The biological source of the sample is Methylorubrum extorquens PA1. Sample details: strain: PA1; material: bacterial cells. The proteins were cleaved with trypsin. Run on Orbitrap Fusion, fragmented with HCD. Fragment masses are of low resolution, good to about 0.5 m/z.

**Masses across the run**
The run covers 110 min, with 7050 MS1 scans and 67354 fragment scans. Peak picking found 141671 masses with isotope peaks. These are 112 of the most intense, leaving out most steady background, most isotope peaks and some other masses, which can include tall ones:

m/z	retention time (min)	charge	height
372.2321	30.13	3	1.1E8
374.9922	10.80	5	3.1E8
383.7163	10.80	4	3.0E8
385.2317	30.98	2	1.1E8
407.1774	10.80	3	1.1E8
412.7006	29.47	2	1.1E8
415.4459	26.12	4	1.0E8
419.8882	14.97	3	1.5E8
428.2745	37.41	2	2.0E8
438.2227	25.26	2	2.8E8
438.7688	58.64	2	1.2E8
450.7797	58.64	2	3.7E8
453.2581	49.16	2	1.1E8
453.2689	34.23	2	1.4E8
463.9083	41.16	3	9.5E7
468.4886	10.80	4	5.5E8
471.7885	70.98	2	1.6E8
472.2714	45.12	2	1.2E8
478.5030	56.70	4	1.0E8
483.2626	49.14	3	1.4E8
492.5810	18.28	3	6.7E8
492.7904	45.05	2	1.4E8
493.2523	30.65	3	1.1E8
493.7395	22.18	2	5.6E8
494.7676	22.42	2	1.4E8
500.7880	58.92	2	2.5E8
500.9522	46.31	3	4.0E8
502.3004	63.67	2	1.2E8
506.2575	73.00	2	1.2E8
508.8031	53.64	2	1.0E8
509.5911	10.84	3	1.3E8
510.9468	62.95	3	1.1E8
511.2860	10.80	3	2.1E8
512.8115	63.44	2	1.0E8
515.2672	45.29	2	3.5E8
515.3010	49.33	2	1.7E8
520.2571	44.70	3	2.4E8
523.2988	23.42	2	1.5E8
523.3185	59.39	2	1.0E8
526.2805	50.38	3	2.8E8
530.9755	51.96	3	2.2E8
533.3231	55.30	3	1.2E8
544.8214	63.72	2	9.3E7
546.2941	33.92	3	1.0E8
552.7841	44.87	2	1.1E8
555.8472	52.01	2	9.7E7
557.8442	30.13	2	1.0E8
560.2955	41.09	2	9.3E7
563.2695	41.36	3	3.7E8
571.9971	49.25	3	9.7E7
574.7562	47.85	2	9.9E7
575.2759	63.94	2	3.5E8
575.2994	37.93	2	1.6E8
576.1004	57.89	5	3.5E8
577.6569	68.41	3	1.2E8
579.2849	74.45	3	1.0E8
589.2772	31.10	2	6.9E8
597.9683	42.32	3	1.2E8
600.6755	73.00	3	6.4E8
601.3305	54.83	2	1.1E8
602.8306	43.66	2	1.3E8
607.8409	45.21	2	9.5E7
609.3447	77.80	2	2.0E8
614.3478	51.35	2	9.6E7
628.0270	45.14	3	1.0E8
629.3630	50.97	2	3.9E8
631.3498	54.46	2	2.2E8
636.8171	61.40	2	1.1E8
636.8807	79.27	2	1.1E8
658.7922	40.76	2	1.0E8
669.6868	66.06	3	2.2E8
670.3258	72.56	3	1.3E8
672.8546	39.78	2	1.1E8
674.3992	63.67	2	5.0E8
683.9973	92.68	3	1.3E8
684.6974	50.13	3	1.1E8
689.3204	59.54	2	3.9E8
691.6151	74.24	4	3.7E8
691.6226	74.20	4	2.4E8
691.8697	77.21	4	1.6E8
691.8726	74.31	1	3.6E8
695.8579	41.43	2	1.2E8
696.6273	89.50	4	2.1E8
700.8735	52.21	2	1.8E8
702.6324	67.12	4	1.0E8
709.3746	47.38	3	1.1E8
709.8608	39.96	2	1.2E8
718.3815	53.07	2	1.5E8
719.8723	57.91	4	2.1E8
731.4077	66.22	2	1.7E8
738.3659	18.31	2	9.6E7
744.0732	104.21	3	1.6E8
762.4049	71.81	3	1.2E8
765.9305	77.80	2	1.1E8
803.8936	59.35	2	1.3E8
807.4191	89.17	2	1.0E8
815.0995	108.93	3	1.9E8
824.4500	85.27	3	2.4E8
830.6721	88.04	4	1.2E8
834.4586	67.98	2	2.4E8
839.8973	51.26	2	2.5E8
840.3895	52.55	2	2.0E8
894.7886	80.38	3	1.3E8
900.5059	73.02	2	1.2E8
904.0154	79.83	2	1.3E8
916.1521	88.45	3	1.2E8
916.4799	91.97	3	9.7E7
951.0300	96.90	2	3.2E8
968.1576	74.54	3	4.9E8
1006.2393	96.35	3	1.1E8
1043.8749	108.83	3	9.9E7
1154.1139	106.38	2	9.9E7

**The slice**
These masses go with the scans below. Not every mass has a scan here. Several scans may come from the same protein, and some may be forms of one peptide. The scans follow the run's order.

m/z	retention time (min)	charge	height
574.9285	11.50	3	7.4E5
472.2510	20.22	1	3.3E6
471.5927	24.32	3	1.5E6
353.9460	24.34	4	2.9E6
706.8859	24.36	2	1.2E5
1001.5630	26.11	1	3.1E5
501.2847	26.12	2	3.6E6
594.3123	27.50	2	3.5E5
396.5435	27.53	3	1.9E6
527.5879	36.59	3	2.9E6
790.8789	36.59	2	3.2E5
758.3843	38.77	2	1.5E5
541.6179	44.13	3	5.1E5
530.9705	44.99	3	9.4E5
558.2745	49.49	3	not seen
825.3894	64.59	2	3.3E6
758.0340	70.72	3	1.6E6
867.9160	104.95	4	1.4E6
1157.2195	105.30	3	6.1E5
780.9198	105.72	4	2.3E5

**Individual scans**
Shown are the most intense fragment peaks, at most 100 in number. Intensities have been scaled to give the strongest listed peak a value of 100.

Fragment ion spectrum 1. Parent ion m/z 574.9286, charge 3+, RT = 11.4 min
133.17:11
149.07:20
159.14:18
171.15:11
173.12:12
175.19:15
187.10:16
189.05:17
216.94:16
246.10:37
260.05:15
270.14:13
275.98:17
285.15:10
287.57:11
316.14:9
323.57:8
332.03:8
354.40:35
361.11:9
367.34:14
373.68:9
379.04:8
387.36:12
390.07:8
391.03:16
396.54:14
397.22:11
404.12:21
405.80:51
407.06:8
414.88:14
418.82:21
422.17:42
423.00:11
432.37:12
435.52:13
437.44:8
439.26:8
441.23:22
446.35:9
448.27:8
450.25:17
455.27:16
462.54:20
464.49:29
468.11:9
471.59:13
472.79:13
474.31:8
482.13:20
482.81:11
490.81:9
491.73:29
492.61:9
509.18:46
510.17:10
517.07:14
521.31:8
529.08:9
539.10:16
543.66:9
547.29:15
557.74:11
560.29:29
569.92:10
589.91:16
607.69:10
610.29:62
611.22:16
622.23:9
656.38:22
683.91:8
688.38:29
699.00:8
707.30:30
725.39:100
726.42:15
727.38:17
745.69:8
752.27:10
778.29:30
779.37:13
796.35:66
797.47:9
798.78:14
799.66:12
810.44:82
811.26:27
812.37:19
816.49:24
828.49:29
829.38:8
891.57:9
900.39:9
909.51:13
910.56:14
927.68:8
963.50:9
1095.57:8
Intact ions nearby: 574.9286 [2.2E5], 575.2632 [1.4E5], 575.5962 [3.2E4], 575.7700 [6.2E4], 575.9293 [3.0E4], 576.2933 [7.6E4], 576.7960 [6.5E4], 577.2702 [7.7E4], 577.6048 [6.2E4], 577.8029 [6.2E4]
Call: STAAHSTATVADTSSC[Carbamidomethyl]R
Est. probability: 99%
Peak labels:
725.39 → y6
796.35 → y7
610.29 → y5
405.80 → b9-H2O(2+)
509.18 → y4
422.17 → y3
464.49 → b10(2+)
828.49 → b9
656.38 → b7
450.25 → b5-H2O
189.05 → b2
727.38 → b8
611.22 → y5 13C
726.42 → y6 13C
260.05 → b3
175.19 → y1
414.88 → b9(2+)
423.00 → y3 13C
510.17 → y4 13C
468.11 → b5
797.47 → y7 13C
829.38 → b9 13C
927.68 → b10
448.27 → y8(2+)
1095.57 → b12-H2O

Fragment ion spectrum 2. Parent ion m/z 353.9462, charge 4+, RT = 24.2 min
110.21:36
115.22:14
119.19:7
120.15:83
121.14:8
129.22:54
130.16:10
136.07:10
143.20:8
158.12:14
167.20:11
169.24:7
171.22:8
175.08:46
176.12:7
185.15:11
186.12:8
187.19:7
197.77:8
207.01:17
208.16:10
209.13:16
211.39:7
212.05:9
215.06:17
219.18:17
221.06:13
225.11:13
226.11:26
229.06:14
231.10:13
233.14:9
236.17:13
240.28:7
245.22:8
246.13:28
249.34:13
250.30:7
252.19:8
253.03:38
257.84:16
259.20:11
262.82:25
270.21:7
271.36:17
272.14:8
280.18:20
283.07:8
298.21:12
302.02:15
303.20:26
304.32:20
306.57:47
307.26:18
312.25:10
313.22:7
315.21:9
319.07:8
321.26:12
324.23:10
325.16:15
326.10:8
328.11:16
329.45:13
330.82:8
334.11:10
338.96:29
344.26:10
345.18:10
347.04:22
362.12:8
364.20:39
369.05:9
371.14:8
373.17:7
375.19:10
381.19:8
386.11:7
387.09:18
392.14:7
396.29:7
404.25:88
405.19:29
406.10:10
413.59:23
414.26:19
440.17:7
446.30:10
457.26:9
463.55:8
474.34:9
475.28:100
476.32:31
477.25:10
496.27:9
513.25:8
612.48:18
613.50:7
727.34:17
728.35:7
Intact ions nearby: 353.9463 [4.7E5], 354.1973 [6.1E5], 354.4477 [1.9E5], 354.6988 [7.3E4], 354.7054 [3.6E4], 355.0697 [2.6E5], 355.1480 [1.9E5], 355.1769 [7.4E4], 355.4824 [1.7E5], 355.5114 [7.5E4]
Call: PKITFVDHAGTAR
Est. probability: 99%
Peak labels:
475.28 → y5
404.25 → y4
120.15 → immonium F
306.57 → y6(2+)
175.08 → y1
364.20 → y7(2+)
110.21 → immonium H
476.32 → y5 13C
405.19 → y4 13C
246.13 → y2
226.11 → b2
727.34 → y7
209.13 → b2-NH3
457.26 → y5-H2O
728.35 → y7 13C
440.17 → b4
386.11 → y4-H2O

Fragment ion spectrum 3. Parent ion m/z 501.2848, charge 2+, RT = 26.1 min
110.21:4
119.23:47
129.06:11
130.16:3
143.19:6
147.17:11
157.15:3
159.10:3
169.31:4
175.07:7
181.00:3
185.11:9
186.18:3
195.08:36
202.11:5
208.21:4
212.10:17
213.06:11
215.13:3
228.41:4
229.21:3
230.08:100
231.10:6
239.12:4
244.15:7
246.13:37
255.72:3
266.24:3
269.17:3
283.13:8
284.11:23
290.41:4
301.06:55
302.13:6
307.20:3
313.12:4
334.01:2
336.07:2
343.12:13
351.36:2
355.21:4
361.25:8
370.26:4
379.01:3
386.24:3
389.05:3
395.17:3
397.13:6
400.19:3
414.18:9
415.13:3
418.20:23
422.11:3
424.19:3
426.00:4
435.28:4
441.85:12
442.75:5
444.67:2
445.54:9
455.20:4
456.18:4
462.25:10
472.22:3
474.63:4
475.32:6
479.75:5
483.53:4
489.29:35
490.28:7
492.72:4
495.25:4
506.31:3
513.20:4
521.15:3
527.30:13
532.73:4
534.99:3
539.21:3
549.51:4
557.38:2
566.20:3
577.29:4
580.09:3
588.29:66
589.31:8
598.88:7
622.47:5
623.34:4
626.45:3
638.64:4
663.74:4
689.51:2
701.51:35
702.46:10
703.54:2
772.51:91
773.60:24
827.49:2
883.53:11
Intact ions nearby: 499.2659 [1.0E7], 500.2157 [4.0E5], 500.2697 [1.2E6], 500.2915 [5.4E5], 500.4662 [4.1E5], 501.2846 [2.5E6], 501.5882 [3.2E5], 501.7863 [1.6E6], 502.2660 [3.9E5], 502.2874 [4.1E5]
Call: TQAIVAGDVK
Est. probability: 99%
Peak labels:
230.08 → b2
772.51 → y8
588.29 → y6
301.06 → b3
246.13 → y2
489.29 → y5
701.51 → y7
773.60 → y8 13C
418.20 → y4
284.11 → b3-NH3
212.10 → b2-H2O
343.12 → y3-H2O
441.85 → y9-H2O(2+)
883.53 → y9-NH3
147.17 → y1
129.06 → y1-H2O
702.46 → y7 13C
414.18 → b4
283.13 → b3-H2O
361.25 → y3
589.31 → y6 13C
490.28 → y5 13C
397.13 → b4-NH3
202.11 → a2
513.20 → b5
495.25 → b5-H2O
386.24 → a4
400.19 → y4-H2O
472.22 → y5-NH3
415.13 → b4 13C

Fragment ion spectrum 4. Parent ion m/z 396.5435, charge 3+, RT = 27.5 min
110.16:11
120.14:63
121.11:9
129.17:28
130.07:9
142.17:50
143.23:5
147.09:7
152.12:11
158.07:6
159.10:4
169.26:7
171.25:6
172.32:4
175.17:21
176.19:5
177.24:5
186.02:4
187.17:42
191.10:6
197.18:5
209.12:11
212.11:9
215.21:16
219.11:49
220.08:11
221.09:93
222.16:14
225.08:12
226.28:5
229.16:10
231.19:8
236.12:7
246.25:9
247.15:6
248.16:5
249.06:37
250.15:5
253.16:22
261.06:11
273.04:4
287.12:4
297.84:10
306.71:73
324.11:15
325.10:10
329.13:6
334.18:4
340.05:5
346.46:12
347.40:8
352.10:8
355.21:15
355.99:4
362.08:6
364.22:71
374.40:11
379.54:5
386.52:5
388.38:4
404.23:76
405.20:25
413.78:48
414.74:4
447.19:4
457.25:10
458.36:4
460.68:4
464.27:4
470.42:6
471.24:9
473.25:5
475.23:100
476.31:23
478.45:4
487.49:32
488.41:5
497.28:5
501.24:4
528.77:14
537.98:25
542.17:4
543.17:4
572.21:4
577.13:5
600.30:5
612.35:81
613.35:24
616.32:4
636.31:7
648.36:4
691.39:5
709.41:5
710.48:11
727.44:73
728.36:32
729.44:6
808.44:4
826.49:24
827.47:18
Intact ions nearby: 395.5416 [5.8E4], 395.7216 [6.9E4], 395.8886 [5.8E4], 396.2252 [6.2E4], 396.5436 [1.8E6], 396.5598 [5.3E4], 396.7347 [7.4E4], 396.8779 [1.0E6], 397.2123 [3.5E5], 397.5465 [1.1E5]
Compared with scan 2, this peptide measures about 225.15 Da lighter. Shared peaks include that scan's y1, y2, y4, y5, y6(2+), y7 and y7(2+). Moved by the same mass: scan 2's b4 to 215.21 (b2 here).
Call: ITFVDHAGTAR
Est. probability: 99%
Peak labels:
475.23 → y5
612.35 → y6
404.23 → y4
306.71 → y6(2+)
727.44 → y7
364.22 → y7(2+)
120.14 → immonium F
413.78 → y8(2+)
187.17 → a2
728.36 → y7 13C
487.49 → y9(2+)
537.98 → y10(2+)
405.20 → y4 13C
826.49 → y8
613.35 → y6 13C
476.31 → y5 13C
175.17 → y1
215.21 → b2
110.16 → immonium H
457.25 → y5-H2O
297.84 → y6-H2O(2+)
229.16 → y2-NH3 or y5-H2O(2+)
246.25 → y2
197.18 → b2-H2O
458.36 → y5-H2O 13C

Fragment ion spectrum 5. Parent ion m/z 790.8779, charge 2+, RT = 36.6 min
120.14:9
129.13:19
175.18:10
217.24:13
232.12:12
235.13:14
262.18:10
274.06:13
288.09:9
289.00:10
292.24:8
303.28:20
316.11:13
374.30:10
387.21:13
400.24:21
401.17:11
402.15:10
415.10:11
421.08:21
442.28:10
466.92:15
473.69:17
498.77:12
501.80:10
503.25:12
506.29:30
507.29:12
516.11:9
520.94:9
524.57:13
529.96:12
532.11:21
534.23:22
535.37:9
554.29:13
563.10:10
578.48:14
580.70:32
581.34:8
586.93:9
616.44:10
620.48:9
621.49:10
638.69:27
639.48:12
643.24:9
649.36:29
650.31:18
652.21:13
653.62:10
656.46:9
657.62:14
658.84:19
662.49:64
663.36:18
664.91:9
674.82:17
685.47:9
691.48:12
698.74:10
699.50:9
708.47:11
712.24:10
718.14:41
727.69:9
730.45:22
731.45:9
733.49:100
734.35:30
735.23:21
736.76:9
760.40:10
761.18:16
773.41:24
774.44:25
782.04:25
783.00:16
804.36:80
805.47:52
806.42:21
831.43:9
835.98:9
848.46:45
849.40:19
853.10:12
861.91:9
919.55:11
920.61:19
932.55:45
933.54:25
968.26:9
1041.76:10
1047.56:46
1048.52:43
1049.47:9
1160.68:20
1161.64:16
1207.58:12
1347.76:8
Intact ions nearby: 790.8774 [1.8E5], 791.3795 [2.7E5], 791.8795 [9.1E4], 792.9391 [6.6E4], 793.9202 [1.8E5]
Call: FSADLDKAAGAC[Carbamidomethyl]AAGR
Est. probability: 99%
Peak labels:
733.49 → y8
804.36 → y9
662.49 → y7
805.47 → y9 13C
1047.56 → y11
848.46 → b8
932.55 → y10
580.70 → y12(2+)
506.29 → a5
734.35 → y8 13C
649.36 → b6
782.04 → p-H2O(2+)
933.54 → y10 13C
534.23 → y5 or b5
421.08 → b4
1160.68 → y12
303.28 → y3
849.40 → b8 13C
663.36 → y7 13C
1161.64 → y12 13C
466.92 → y10(2+)
235.13 → b2
524.57 → y11(2+) or b11(2+)
217.24 → b2-H2O
232.12 → y2
1207.58 → b12
919.55 → b9
760.40 → b7-NH3
374.30 → y4
175.18 → y1
288.09 → b3-H2O
831.43 → b8-NH3

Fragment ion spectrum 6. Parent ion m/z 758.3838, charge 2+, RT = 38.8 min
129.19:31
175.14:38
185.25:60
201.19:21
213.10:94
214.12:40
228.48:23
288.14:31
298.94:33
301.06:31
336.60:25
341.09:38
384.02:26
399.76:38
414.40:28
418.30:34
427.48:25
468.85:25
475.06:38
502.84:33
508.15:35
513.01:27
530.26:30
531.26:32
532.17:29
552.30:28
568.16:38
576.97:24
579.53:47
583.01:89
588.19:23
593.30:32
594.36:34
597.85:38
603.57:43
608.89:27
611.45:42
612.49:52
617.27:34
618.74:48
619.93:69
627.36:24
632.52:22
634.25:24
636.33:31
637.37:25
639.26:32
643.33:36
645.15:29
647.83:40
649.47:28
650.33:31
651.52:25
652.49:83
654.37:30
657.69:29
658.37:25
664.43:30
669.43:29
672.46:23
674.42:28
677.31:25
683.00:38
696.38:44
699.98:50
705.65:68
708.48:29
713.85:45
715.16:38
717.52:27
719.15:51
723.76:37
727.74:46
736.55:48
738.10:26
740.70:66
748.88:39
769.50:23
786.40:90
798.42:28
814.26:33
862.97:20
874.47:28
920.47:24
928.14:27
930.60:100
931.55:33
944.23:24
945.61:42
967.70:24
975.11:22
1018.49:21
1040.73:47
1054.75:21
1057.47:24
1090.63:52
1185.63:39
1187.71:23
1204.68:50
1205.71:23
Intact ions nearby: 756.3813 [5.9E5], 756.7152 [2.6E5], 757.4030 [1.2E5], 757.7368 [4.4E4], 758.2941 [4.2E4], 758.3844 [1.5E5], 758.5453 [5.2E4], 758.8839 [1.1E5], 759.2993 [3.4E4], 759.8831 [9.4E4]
Call: IVVNC[Carbamidomethyl]GSPASGGELR
Est. probability: 99%
Peak labels:
930.60 → y10
213.10 → b2
786.40 → y8
652.49 → y13(2+)
185.25 → a2
1090.63 → y11
1204.68 → y12
175.14 → y1
643.33 → b6
931.55 → y10 13C
531.26 → y5
288.14 → y2
967.70 → b10-H2O
1205.71 → y12 13C
672.46 → y7-NH3
1187.71 → y12-NH3
769.50 → y8-NH3

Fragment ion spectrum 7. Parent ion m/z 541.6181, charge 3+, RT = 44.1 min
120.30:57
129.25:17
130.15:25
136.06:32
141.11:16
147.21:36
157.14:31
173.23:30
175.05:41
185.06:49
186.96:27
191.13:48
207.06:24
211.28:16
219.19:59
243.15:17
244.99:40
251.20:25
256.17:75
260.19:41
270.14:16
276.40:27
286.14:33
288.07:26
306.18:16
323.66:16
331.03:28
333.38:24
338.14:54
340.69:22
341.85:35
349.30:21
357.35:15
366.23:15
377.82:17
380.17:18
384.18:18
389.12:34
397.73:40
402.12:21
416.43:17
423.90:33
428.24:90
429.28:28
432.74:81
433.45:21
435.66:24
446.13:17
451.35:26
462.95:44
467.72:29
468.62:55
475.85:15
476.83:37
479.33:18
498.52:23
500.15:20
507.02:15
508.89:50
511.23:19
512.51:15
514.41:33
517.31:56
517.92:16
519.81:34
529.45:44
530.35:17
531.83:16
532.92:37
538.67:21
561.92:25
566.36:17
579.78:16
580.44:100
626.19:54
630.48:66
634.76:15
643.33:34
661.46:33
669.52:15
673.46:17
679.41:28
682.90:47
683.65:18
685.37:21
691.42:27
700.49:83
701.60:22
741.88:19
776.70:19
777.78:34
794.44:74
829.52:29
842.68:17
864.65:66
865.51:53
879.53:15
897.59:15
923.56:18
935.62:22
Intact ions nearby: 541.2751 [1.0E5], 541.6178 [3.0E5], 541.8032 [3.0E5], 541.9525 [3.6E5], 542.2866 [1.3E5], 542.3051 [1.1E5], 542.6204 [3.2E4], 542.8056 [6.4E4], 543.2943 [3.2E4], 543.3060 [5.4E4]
Call: TVHLEVDEGNTPALK
Est. probability: 99%
Peak labels:
580.44 → b5
428.24 → y4
700.49 → y7
794.44 → b7
338.14 → b3
529.45 → y5
260.19 → y2
397.73 → b7(2+)
147.21 → y1
643.33 → y6 or y12(2+)
173.23 → a2
829.52 → y8
679.41 → b6
429.28 → y4 13C
451.35 → b4
701.60 → y7 13C
923.56 → b8
530.35 → y5 13C
243.15 → y2-NH3

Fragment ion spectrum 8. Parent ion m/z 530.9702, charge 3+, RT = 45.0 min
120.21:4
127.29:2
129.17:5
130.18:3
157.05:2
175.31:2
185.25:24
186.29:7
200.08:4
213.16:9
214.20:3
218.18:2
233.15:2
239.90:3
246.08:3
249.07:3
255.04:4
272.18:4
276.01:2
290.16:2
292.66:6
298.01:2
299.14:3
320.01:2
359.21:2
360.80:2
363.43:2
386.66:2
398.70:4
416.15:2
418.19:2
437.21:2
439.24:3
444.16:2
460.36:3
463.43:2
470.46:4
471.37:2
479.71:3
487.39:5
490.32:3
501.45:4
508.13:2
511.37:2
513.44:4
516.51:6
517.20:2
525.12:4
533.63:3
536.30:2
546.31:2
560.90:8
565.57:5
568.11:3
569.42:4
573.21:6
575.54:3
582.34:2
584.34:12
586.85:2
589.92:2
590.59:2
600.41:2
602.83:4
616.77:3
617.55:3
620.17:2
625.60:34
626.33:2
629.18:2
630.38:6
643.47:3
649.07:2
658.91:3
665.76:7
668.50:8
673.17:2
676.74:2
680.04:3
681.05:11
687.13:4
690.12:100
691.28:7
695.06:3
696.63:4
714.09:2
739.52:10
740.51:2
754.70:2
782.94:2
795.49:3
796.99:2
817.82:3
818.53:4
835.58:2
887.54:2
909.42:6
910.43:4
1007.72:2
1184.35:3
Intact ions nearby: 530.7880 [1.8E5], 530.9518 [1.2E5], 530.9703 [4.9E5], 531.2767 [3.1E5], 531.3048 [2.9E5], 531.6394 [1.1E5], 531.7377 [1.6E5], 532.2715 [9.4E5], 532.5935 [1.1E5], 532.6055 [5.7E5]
Call: LVEAIRPEVPGGTPR
Est. probability: 99%
Peak labels:
690.12 → y13(2+)
625.60 → y12(2+)
185.25 → a2
584.34 → y6
681.05 → y13-H2O(2+)
739.52 → y14(2+)
213.16 → b2
909.42 → y9
272.18 → y2
910.43 → y9 13C

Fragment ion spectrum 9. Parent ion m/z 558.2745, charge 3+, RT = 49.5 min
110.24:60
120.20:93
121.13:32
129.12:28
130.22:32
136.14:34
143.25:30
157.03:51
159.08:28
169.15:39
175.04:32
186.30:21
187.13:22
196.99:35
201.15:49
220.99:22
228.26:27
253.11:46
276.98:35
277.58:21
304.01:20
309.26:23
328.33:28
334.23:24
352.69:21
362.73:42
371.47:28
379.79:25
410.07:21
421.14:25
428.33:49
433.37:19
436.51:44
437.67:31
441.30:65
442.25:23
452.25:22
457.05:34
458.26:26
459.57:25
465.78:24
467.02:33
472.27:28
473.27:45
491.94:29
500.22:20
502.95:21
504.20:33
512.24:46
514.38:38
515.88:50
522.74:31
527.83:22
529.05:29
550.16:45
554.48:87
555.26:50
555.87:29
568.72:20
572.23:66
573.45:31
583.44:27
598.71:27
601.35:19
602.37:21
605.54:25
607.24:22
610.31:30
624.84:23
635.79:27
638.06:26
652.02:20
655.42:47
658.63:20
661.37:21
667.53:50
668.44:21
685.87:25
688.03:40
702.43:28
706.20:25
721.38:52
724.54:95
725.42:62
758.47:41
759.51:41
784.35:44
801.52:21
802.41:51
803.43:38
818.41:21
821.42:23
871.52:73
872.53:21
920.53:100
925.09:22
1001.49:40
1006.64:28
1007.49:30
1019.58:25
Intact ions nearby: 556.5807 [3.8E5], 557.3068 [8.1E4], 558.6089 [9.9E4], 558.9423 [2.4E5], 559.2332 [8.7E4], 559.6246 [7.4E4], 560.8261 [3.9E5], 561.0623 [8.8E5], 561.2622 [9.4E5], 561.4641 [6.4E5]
Call: HDGYVTEFGILHER
Est. probability: 99%
Peak labels:
724.54 → y6
120.20 → immonium F
554.48 → y4
871.52 → y7
572.23 → b5
441.30 → y3
110.24 → immonium H
802.41 → b7
667.53 → y5
253.11 → b2
473.27 → b4
436.51 → y7(2+)
136.14 → immonium Y
504.20 → b9(2+)
175.04 → y1
1006.64 → b9
442.25 → y3 13C
872.53 → y7 13C
668.44 → y5 13C

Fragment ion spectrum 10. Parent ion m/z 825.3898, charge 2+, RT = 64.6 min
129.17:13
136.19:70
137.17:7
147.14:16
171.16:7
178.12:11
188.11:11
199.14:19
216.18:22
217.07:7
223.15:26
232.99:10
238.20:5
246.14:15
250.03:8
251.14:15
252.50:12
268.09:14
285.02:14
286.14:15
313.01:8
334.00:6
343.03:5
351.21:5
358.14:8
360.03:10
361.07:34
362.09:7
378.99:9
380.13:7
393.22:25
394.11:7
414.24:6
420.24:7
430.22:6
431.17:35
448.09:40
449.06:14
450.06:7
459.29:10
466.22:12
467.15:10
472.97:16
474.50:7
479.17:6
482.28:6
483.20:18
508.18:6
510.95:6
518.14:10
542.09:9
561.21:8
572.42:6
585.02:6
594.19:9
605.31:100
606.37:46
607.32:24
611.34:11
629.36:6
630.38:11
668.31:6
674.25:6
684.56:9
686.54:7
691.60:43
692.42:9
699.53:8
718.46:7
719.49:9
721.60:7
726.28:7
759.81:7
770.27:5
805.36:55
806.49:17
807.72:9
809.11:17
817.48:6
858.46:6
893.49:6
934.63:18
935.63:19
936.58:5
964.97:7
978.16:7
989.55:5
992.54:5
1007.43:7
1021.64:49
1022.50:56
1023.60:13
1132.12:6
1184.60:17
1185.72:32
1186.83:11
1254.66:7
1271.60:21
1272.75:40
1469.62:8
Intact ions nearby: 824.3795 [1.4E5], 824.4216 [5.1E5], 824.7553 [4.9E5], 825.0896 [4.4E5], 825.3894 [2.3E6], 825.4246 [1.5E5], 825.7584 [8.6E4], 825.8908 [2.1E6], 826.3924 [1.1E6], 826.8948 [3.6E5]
Call: YSQSYSESLPDFVK
Est. probability: 99%
Peak labels:
605.31 → y5
805.36 → y7
1021.64 → y9
606.37 → y5 13C
448.09 → b4-H2O
361.07 → b3-H2O
223.15 → a2
393.22 → y3
1271.60 → y11
934.63 → y8
1184.60 → y10
806.49 → y7 13C
147.14 → y1
246.14 → y2
251.14 → b2
129.17 → y1-H2O
466.22 → b4
611.34 → b5-H2O
232.99 → b2-H2O
394.11 → y3 13C
1254.66 → y11-NH3
718.46 → y6
508.18 → y4
629.36 → b5
351.21 → a3

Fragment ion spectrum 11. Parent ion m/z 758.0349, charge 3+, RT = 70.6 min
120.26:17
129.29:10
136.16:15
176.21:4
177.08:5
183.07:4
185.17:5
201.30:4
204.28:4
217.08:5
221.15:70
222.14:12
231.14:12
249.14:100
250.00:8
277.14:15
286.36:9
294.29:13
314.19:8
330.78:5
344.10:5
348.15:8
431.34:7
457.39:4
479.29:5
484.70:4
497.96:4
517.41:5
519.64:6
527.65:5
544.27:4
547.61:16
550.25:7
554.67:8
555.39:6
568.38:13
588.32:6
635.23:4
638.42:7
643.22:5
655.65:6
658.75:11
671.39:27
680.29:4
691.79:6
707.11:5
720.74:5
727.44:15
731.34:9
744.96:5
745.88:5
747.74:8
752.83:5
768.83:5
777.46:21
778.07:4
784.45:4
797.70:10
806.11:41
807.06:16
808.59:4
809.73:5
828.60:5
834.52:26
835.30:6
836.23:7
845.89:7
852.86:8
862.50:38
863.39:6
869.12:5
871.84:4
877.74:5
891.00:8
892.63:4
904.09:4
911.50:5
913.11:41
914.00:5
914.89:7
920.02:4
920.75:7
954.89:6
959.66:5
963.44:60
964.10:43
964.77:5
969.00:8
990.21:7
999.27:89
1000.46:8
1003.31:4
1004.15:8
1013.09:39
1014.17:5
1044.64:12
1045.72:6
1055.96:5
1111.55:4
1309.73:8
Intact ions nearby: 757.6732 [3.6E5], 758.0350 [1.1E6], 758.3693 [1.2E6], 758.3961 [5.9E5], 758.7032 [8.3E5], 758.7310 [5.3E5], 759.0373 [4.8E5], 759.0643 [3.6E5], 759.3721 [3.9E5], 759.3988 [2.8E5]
Call: TFVTTEVGQHQMWAAQYFK
Est. probability: 99%
Peak labels:
249.14 → b2
221.15 → a2
963.44 → b9 or y16(2+)
671.39 → b12-H2O(2+)
120.26 → immonium F
727.44 → y6
277.14 → y2-NH3
136.16 → immonium Y
568.38 → y4-NH3
294.29 → y2
231.14 → b2-H2O
1044.64 → y8
797.70 → y13(2+)
1309.73 → y10
348.15 → b3
550.25 → b5
1045.72 → y8 13C

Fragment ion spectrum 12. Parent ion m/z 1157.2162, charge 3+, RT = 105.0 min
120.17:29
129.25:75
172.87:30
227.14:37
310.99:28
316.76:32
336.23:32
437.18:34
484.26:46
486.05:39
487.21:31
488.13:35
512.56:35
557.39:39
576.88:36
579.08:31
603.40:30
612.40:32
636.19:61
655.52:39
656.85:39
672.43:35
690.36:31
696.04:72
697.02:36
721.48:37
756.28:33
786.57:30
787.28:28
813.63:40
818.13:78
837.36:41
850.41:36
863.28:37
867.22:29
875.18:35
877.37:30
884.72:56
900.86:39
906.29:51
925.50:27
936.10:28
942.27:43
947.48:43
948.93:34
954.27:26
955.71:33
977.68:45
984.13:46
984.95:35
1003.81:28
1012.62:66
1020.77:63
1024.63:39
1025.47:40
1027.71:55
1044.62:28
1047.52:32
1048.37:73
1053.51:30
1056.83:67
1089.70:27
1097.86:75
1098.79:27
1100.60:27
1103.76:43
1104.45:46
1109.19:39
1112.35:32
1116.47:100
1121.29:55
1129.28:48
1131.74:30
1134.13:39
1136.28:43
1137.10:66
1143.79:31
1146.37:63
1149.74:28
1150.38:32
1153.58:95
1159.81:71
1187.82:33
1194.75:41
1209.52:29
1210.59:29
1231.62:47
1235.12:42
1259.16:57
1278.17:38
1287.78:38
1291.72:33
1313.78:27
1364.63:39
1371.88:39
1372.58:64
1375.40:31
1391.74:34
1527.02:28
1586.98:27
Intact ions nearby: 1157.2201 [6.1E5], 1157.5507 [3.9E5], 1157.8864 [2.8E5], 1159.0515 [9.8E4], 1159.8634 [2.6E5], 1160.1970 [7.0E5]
Call: unknown

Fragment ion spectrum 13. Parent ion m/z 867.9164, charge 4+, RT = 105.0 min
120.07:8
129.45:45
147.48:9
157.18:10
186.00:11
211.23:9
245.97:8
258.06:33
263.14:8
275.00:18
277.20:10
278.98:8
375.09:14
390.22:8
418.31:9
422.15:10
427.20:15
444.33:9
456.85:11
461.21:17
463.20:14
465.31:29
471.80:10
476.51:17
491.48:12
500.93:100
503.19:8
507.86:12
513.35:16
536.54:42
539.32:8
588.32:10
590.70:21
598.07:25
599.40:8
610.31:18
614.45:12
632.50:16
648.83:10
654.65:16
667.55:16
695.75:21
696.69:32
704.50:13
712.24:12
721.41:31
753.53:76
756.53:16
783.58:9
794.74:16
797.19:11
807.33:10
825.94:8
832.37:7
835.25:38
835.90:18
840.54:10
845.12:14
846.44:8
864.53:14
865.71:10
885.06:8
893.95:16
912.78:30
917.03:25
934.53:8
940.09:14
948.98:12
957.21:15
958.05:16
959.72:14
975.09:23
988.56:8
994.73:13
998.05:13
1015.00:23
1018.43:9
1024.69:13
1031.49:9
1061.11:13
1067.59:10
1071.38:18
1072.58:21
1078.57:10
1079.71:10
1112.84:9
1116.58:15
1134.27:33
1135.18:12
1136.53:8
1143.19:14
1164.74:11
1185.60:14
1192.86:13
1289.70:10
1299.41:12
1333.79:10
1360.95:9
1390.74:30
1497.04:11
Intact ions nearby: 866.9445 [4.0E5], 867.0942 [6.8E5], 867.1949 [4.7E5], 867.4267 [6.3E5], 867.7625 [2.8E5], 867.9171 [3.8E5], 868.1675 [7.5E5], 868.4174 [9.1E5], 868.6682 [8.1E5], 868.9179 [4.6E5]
Call: C[Carbamidomethyl]EKPGELDAAIQEMLDYDGPVIFDC[Carbamidomethyl]IVDKK
Est. probability: 99%
Peak labels:
500.93 → b9(2+)
753.53 → y13(2+)
536.54 → b10(2+)
835.25 → y14(2+) or b15-NH3(2+)
258.06 → b4(2+)
721.41 → b13(2+)
1390.74 → y12
465.31 → b8(2+)
1071.38 → b10
275.00 → y2
1143.19 → y19(2+)
948.98 → y16(2+)
797.19 → b7-NH3
1333.79 → y11
390.22 → y3
120.07 → immonium F
825.94 → y14-H2O(2+)

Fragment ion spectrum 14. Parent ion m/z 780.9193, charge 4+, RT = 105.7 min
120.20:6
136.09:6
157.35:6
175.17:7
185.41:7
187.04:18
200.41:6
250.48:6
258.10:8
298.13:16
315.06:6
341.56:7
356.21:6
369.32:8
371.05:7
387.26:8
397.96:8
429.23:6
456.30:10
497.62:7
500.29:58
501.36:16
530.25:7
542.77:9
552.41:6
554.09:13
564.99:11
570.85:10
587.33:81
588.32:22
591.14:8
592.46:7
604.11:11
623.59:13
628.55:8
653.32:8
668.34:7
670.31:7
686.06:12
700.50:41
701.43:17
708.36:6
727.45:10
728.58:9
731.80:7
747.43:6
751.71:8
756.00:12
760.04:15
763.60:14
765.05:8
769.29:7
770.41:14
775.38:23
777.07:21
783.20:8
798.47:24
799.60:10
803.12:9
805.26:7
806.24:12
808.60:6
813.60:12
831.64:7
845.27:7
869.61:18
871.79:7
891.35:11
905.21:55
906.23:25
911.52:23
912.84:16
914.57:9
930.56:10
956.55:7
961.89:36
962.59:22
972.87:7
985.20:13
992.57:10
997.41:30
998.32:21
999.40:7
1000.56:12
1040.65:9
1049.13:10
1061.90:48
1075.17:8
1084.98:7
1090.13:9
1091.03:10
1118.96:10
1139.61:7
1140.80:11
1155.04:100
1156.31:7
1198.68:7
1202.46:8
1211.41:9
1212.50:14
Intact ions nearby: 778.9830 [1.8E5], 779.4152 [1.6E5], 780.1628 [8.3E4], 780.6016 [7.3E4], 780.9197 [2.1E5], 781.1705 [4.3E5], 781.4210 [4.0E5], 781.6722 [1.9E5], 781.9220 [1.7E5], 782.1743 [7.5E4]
Call: RLDAVGDAILDVDDRLALAEGELLSPLDR
Est. probability: 98%
Peak labels:
1155.04 → b22(2+)
587.33 → y5
500.29 → y4
905.21 → b17(2+)
1061.90 → b20(2+)
700.50 → y6
961.89 → b18(2+)
997.41 → b19(2+)
798.47 → b8
775.38 → y21(3+)
911.52 → b9
588.32 → y5 13C
869.61 → b16(2+)
701.43 → y6 13C
501.36 → y4 13C
770.41 → a8 or b22(3+)
813.60 → y7
564.99 → y10(2+)
799.60 → b8 13C
1049.13 → y19(2+)
727.45 → b7
456.30 → b4
1211.41 → b23(2+)
1090.13 → b21(2+)
1139.61 → b11
175.17 → y1

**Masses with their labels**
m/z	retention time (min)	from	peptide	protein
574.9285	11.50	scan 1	STAAHSTATVADTSSC[Carbamidomethyl]R	Heparinase II/III family protein (A0AAX3W8S6)
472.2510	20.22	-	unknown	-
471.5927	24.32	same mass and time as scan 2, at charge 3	PKITFVDHAGTAR	Ferredoxin (A0A1S1P332)
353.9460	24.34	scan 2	PKITFVDHAGTAR	Ferredoxin (A0A1S1P332)
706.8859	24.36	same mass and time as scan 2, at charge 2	PKITFVDHAGTAR	Ferredoxin (A0A1S1P332)
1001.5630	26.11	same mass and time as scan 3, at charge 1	TQAIVAGDVK	Lipoprotein (A0A1S1PBE0)
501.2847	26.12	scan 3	TQAIVAGDVK	Lipoprotein (A0A1S1PBE0)
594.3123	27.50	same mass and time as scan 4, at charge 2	ITFVDHAGTAR	Ferredoxin (A0A1S1P332)
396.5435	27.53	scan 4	ITFVDHAGTAR	Ferredoxin (A0A1S1P332)
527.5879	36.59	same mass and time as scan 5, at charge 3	FSADLDKAAGAC[Carbamidomethyl]AAGR	Lipoprotein (A0A1S1PBE0)
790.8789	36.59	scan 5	FSADLDKAAGAC[Carbamidomethyl]AAGR	Lipoprotein (A0A1S1PBE0)
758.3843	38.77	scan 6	IVVNC[Carbamidomethyl]GSPASGGELR	Heparinase II/III family protein (A0AAX3W8S6)
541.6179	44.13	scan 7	TVHLEVDEGNTPALK	GNAT family N-acetyltransferase (A0AAX3WDU8)
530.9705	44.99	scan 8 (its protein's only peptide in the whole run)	LVEAIRPEVPGGTPR	Uncharacterized protein (A0A1P8QRT5) (rests on one peptide)
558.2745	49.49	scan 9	HDGYVTEFGILHER	Heparinase II/III family protein (A0AAX3W8S6)
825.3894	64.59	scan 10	YSQSYSESLPDFVK	Acetolactate synthase (A0AAX3WHF4)
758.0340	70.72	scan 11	TFVTTEVGQHQMWAAQYFK	Acetolactate synthase (A0AAX3WHF4)
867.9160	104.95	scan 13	C[Carbamidomethyl]EKPGELDAAIQEMLDYDGPVIFDC[Carbamidomethyl]IVDKK	Acetolactate synthase (A0AAX3WHF4)
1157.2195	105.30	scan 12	unknown	-
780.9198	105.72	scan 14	RLDAVGDAILDVDDRLALAEGELLSPLDR	TIGR01620 family protein (A0A1S1P4L3)

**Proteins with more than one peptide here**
- Scans 1, 6 and 9: 3 peptides of Heparinase II/III family protein (KEC54_14505, A0AAX3W8S6, Methylorubrum extorquens). These scans cover residues 363-377, 382-398 and 448-461 of its 570 residues.
- Scans 2 and 4: 2 peptides of Ferredoxin (BK022_17250, A0A1S1P332, Methylorubrum extorquens). These scans cover residues 2-14 of its 106 residues.
- Scans 3 and 5: 2 peptides of Lipoprotein (BK022_00610, A0A1S1PBE0, Methylorubrum extorquens). These scans cover residues 54-63 and 75-90 of its 108 residues.
- Scans 10, 11 and 13: 3 peptides of Acetolactate synthase (KEC54_27820, A0AAX3WHF4, Methylorubrum extorquens). These scans cover residues 392-410, 496-509 and 521-550 of its 591 residues.